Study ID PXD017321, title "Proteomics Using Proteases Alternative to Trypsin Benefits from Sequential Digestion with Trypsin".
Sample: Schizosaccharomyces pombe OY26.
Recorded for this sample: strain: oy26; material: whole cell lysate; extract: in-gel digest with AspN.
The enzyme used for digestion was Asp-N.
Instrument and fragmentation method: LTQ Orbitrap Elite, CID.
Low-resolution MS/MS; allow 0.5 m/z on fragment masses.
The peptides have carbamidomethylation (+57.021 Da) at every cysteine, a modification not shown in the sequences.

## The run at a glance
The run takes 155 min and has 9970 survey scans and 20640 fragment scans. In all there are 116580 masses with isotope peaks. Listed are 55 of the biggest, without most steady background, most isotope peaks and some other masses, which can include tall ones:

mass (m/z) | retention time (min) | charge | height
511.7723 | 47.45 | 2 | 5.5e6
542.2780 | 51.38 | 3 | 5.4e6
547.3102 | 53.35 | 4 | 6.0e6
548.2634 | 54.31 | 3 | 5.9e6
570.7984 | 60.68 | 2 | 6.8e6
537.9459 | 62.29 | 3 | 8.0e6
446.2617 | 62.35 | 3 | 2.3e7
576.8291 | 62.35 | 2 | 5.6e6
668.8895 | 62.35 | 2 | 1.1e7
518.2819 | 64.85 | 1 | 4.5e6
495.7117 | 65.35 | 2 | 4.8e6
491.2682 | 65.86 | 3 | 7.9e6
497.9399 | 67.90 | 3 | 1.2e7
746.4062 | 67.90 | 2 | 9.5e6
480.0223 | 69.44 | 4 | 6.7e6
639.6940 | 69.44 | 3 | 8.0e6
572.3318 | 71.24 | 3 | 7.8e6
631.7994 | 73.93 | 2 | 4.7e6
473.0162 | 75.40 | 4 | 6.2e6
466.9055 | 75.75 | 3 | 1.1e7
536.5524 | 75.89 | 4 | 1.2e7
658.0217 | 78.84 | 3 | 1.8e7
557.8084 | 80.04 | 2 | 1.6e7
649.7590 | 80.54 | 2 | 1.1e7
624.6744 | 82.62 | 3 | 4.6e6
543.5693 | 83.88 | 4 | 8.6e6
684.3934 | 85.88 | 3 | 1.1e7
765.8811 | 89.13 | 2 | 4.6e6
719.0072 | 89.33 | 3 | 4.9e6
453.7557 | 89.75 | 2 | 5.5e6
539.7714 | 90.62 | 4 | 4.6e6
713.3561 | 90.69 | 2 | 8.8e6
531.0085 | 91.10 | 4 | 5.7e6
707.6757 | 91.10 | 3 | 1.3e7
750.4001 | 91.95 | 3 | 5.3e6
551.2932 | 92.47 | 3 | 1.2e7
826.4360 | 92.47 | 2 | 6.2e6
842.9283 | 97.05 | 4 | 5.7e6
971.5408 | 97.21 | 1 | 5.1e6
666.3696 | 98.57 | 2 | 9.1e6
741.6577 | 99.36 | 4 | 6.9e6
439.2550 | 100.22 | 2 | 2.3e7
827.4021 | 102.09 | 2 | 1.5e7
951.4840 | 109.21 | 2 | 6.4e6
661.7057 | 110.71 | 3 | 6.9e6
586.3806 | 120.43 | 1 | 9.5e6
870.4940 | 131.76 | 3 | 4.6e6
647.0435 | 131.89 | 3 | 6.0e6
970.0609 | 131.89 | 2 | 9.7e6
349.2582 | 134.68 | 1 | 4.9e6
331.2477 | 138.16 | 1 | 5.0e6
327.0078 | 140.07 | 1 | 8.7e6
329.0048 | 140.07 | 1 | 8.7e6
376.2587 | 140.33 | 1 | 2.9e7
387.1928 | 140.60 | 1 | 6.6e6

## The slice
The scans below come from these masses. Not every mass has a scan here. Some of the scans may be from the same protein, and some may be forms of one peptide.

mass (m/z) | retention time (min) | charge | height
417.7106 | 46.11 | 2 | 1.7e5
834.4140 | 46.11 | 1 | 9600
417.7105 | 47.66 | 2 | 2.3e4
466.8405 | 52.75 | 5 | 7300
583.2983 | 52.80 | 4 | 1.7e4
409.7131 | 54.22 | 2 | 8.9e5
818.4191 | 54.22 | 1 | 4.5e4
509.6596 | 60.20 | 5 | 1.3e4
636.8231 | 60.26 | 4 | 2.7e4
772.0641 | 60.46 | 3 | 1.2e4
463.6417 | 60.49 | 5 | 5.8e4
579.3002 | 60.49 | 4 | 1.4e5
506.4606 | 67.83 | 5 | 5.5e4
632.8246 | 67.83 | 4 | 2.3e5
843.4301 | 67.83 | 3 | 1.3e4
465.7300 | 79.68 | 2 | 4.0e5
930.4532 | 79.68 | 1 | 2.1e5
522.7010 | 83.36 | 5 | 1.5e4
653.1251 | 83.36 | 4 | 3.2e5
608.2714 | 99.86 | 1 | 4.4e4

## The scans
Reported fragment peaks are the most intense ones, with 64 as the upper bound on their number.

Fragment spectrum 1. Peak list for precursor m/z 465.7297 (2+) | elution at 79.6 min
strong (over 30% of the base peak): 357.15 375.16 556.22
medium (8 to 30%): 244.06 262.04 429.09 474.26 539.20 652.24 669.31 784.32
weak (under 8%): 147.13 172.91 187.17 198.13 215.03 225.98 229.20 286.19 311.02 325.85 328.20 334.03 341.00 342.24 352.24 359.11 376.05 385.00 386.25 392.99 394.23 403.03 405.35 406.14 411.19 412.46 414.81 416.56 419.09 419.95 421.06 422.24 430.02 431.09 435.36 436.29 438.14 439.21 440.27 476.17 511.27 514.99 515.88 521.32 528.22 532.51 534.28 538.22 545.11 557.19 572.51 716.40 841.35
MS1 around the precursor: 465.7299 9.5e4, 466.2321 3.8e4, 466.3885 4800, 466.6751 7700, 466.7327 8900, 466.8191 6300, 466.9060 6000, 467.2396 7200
Call: DVGNAVLDGA - near certain
Source protein: Pyruvate kinase (pyk1, Q10208)
Assignments: 556.22 [b6]; 375.16 [y4]; 357.15 [y4-H2O]; 669.31 [b7]; 539.20 [b6-NH3]; 784.32 [b8]; 474.26 [y5]; 262.04 [y3]; 244.06 [a3 or y3-H2O]; 652.24 [b7-NH3]; 429.09 [a5]; 538.22 [b6-H2O]; 386.25 [b4]; 841.35 [b9]; 557.19 [b6 iso1]; 439.21 [b5-H2O]; 215.03 [b2]; 376.05 [y4 iso1]; 147.13 [y2]

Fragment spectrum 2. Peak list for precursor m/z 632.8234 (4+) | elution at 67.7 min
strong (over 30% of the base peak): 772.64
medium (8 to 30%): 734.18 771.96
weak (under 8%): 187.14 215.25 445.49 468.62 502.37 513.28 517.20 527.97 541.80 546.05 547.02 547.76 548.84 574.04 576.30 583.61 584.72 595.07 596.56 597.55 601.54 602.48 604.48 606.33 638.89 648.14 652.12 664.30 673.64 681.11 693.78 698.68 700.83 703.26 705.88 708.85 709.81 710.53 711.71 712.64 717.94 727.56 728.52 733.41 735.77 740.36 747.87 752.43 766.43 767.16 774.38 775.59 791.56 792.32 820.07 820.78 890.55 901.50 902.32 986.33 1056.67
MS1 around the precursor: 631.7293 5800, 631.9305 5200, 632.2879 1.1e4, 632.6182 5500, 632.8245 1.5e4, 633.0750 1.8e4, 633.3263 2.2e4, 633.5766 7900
Call: DVDARVAYGCQQAYKMNILKKG - near certain
Source protein: Pyruvate kinase (pyk1, Q10208)
Assignments: 771.96 [y20^3]; 734.18 [y19^3]; 727.56 [b7]; 601.54 [y15^3]; 820.07 [y14^2]; 583.61 [y10^2]; 791.56 [y13^2]; 711.71 [y12^2]; 901.50 [y15^2]; 708.85 [b13-H2O^2]; 728.52 [b7 iso1]

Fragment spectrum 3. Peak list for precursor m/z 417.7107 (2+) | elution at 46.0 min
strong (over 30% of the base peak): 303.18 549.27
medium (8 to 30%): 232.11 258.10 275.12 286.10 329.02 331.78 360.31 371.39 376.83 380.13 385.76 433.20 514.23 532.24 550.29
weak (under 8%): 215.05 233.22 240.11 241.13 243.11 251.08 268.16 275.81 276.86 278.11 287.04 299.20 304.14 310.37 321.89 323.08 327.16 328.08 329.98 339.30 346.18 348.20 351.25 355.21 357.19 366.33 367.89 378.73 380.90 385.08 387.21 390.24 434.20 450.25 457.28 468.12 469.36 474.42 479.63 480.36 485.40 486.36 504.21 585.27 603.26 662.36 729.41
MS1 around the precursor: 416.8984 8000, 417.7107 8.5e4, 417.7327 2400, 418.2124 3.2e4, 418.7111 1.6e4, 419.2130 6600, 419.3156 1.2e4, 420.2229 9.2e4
Call: DGIM[Oxidation]VARG - near certain
Source protein: Pyruvate kinase (pyk1, Q10208)
Assignments: 549.27 [y5]; 303.18 [y3]; 331.78 [y6^2]; 550.29 [y5 iso1]; 286.10 [b3]; 275.12 [y5^2]; 232.11 [y2]; 433.20 [b4]; 258.10 [a3]; 360.31 [y7^2]; 514.23 [b5-H2O]; 532.24 [b5]; 268.16 [b3-H2O]; 603.26 [b6]; 585.27 [b6-H2O]; 662.36 [y6]; 434.20 [b4 iso1]

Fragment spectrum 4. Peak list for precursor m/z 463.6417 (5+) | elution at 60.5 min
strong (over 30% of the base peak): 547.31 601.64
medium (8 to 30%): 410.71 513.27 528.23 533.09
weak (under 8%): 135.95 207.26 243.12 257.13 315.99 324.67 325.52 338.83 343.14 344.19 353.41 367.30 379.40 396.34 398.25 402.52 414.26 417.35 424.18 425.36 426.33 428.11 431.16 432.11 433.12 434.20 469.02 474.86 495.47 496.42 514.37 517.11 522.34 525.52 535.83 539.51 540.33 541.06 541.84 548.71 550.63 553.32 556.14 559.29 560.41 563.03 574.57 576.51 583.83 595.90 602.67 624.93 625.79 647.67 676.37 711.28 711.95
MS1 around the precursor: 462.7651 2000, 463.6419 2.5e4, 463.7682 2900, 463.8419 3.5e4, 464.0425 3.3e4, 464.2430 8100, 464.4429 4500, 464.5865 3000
Call: DARVAYGCQQAYKMNILKKG - near certain
Source protein: Pyruvate kinase (pyk1, Q10208)
Assignments: 547.31 [y14^3]; 601.64 [y15^3]; 528.23 [y13^3]; 513.27 [b5]; 514.37 [b5 iso1]; 338.83 [b6^2]; 647.67 [y11^2]; 343.14 [b3]; 257.13 [b5^2]; 414.26 [a4]; 135.95 [imm(Y)]

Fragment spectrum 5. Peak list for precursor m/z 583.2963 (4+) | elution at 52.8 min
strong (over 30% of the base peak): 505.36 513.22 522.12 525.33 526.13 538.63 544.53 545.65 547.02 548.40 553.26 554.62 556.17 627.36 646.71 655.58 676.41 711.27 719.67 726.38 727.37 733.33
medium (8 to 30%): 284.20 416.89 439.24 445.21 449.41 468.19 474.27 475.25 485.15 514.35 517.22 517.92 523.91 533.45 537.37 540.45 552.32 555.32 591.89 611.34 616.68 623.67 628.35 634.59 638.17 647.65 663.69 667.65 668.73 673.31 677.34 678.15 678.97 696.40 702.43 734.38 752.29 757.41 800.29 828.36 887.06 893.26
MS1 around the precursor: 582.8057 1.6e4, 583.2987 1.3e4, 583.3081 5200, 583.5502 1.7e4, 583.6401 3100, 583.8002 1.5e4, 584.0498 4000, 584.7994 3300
Call: DARVAYGCQQAYKM[Oxidation]NILKKG - near certain
Source protein: Pyruvate kinase (pyk1, Q10208)
Assignments: 655.58 [y11^2]; 513.22 [b5]; 676.41 [b6]; 719.67 [y12^2]; 733.33 [b7]; 445.21 [y4]; 893.26 [b8]; 677.34 [b6 iso1]; 887.06 [b15^2]; 734.38 [b7 iso1]

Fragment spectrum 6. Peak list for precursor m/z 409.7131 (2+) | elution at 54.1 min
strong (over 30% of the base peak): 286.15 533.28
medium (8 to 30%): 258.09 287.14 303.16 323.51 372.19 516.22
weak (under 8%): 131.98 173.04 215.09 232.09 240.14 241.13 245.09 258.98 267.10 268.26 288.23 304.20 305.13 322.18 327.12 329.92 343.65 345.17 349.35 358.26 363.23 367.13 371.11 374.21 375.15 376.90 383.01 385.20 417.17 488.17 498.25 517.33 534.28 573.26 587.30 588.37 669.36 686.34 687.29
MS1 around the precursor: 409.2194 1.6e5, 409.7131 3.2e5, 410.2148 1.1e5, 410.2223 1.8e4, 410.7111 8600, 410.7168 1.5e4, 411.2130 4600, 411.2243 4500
Compared with scan 3, this peptide measures about 16.00 Da lighter. The peaks in common include scan 3's b3, y2 and y3. Shifted by that mass, divided by the ion's charge: that scan's b4 to 417.17, b5 to 516.22, y5 to 533.28, y5^2 to 267.10, y6^2 to 323.51.
Call: DGIMVARG - near certain
Source protein: Pyruvate kinase (pyk1, Q10208)
Assignments: 533.28 [y5]; 286.15 [b3]; 303.16 [y3]; 258.09 [a3]; 516.22 [b5]; 323.51 [y6^2]; 372.19 [b7^2]; 534.28 [y5 iso1]; 498.25 [b5-H2O]; 417.17 [b4]; 686.34 [y7-NH3]; 232.09 [y2]; 215.09 [y2-NH3]; 267.10 [y5^2]; 687.29 [y7-NH3 iso1]; 517.33 [b5 iso1]

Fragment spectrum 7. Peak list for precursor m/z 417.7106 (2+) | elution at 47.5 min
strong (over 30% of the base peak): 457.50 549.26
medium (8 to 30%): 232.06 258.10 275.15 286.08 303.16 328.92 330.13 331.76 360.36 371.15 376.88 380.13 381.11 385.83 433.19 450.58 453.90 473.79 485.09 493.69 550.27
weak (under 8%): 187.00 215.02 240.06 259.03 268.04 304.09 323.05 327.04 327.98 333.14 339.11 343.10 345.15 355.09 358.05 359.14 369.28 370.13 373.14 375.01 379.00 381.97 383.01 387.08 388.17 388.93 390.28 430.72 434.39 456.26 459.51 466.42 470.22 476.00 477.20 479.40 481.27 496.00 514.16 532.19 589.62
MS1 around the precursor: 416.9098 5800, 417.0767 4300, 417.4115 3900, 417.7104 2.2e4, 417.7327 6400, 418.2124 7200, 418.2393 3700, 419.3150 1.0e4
The same precursor as scan 3. Recurring here: scan 3's b3, b4, y2, y3, y5, y5^2, y6^2 and y7^2.
Call: DGIM[Oxidation]VARG - near certain
Source protein: Pyruvate kinase (pyk1, Q10208)
Assignments: 549.26 [y5]; 303.16 [y3]; 331.76 [y6^2]; 360.36 [y7^2]; 286.08 [b3]; 275.15 [y5^2]; 433.19 [b4]; 550.27 [y5 iso1]; 232.06 [y2]; 258.10 [a3]; 268.04 [b3-H2O]

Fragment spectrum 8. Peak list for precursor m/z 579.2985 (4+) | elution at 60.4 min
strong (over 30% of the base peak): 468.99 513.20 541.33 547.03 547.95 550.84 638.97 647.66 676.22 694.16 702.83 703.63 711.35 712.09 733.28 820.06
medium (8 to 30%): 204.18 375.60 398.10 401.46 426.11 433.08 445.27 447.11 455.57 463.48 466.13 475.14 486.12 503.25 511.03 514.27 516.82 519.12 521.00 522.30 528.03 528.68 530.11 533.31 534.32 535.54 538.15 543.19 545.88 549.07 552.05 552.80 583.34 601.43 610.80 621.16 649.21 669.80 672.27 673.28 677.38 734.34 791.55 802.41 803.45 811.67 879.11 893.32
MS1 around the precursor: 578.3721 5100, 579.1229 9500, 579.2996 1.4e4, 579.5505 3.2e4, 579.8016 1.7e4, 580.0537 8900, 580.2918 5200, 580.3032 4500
The same neutral mass as scan 4, in a different charge state and at about the same time. Recurring here: that scan's b5, y11^2 and y14^3.
Call: DARVAYGCQQAYKMNILKKG - near certain
Source protein: Pyruvate kinase (pyk1, Q10208)
Assignments: 647.66 [y11^2]; 547.95 [y9^2]; 513.20 [b5]; 676.22 [b6]; 733.28 [b7]; 547.03 [y14^3]; 711.35 [y12^2]; 820.06 [y14^2]; 893.32 [b8]; 445.27 [y4]; 610.80 [b11^2]; 677.38 [b6 iso1]; 514.27 [b5 iso1]; 803.45 [y7]; 734.34 [b7 iso1]; 879.11 [b15^2]; 791.55 [y13^2]; 583.34 [y10^2]; 447.11 [b8^2]; 204.18 [y2]; 672.27 [y6]

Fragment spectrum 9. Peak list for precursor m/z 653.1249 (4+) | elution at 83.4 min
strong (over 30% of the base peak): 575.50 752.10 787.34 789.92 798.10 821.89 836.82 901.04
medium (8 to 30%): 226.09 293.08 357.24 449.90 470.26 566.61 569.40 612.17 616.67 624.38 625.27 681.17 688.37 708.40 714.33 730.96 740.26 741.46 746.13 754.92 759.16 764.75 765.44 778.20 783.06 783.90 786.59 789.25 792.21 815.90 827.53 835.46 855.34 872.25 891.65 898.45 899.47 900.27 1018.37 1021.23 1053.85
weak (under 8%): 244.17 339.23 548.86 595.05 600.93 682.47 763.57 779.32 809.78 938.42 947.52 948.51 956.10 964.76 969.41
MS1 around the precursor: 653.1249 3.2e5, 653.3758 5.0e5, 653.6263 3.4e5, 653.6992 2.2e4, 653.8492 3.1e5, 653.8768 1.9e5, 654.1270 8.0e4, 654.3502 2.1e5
Call: DKIIVLQGAVGGKGHTSIFRLTVAE - near certain
Source protein: Pyruvate kinase (pyk1, Q10208)
Assignments: 821.89 [b24^3]; 789.92 [y23^3]; 752.10 [y22^3]; 787.34 [y15^2]; 836.82 [y16^2]; 798.10 [b23^3]; 714.33 [y21^3]; 569.40 [b5]; 357.24 [b3]; 688.37 [y6]; 470.26 [b4]; 681.17 [y20^3]; 835.46 [y7]; 872.25 [y17^2]; 226.09 [b2-H2O]; 1021.23 [y20^2]; 964.76 [y19^2]; 682.47 [b6]; 938.42 [b9]; 600.93 [y18^3]; 339.23 [b3-H2O]; 244.17 [b2]

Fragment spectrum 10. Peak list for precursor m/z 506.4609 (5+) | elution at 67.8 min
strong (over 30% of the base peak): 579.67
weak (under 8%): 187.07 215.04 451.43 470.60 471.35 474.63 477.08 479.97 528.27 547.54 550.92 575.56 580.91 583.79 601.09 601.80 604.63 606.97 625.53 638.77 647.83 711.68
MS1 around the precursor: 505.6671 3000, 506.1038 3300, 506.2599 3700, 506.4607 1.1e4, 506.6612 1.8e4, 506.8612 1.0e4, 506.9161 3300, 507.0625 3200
Call: DVDARVAYGCQQAYKMNILKKG - very likely
Source protein: Pyruvate kinase (pyk1, Q10208)
Assignments: 647.83 [y11^2]

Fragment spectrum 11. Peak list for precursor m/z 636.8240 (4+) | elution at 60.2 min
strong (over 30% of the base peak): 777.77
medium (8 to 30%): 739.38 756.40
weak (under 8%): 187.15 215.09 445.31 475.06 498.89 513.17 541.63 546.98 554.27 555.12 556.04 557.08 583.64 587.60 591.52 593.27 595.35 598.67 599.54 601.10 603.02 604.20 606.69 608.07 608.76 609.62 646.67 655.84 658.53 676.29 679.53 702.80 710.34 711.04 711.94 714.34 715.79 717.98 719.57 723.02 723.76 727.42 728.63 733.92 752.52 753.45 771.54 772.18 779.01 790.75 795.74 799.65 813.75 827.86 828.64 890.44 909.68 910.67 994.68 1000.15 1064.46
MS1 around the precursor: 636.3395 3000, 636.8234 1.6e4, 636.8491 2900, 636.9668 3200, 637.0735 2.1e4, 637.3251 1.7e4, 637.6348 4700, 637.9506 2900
Compared with scan 2, this peptide measures about 16.00 Da heavier. Shared peaks include scan 2's b7. Shifted by that mass, divided by the ion's charge: scan 2's y10^2 to 591.52, y12^2 to 719.57, y14^2 to 827.86, y15^2 to 909.68, y15^3 to 606.69.
Call: DVDARVAYGCQQAYKM[Oxidation]NILKKG - near certain
Source protein: Pyruvate kinase (pyk1, Q10208)
Assignments: 777.77 [y20^3]; 739.38 [y19^3]; 591.52 [y10^2]; 719.57 [y12^2]; 727.42 [b7]; 606.69 [y15^3]; 717.98 [b13^2]; 827.86 [y14^2]; 909.68 [y15^2]; 556.04 [y9^2]

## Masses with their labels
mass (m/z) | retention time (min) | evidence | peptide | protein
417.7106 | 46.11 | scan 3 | DGIM[Oxidation]VARG | pyk1
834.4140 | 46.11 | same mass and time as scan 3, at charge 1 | DGIM[Oxidation]VARG | pyk1
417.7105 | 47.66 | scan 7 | DGIM[Oxidation]VARG | pyk1
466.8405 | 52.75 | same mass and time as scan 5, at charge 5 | DARVAYGCQQAYKM[Oxidation]NILKKG | pyk1
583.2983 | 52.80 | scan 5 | DARVAYGCQQAYKM[Oxidation]NILKKG | pyk1
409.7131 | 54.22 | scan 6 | DGIMVARG | pyk1
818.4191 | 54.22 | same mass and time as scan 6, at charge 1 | DGIMVARG | pyk1
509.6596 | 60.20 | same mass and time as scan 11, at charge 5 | DVDARVAYGCQQAYKM[Oxidation]NILKKG | pyk1
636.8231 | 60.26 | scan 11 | DVDARVAYGCQQAYKM[Oxidation]NILKKG | pyk1
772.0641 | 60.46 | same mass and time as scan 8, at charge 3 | DARVAYGCQQAYKMNILKKG | pyk1
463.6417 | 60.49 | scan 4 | DARVAYGCQQAYKMNILKKG | pyk1
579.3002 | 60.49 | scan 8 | DARVAYGCQQAYKMNILKKG | pyk1
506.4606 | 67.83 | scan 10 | DVDARVAYGCQQAYKMNILKKG | pyk1
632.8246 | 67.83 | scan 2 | DVDARVAYGCQQAYKMNILKKG | pyk1
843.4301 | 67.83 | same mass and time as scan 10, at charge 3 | DVDARVAYGCQQAYKMNILKKG | pyk1
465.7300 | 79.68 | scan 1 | DVGNAVLDGA | pyk1
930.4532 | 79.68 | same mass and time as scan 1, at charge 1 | DVGNAVLDGA | pyk1
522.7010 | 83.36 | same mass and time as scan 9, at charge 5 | DKIIVLQGAVGGKGHTSIFRLTVAE | pyk1
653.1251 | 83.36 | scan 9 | DKIIVLQGAVGGKGHTSIFRLTVAE | pyk1
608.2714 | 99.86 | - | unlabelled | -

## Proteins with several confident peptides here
- Scans 1, 2, 3, 4, 5, 6, 7, 8, 9, 10 and 11: 5 peptides of Pyruvate kinase (pyk1, Q10208). These scans cover residues 265-272, 324-333 and 463-509 of its 509 residues.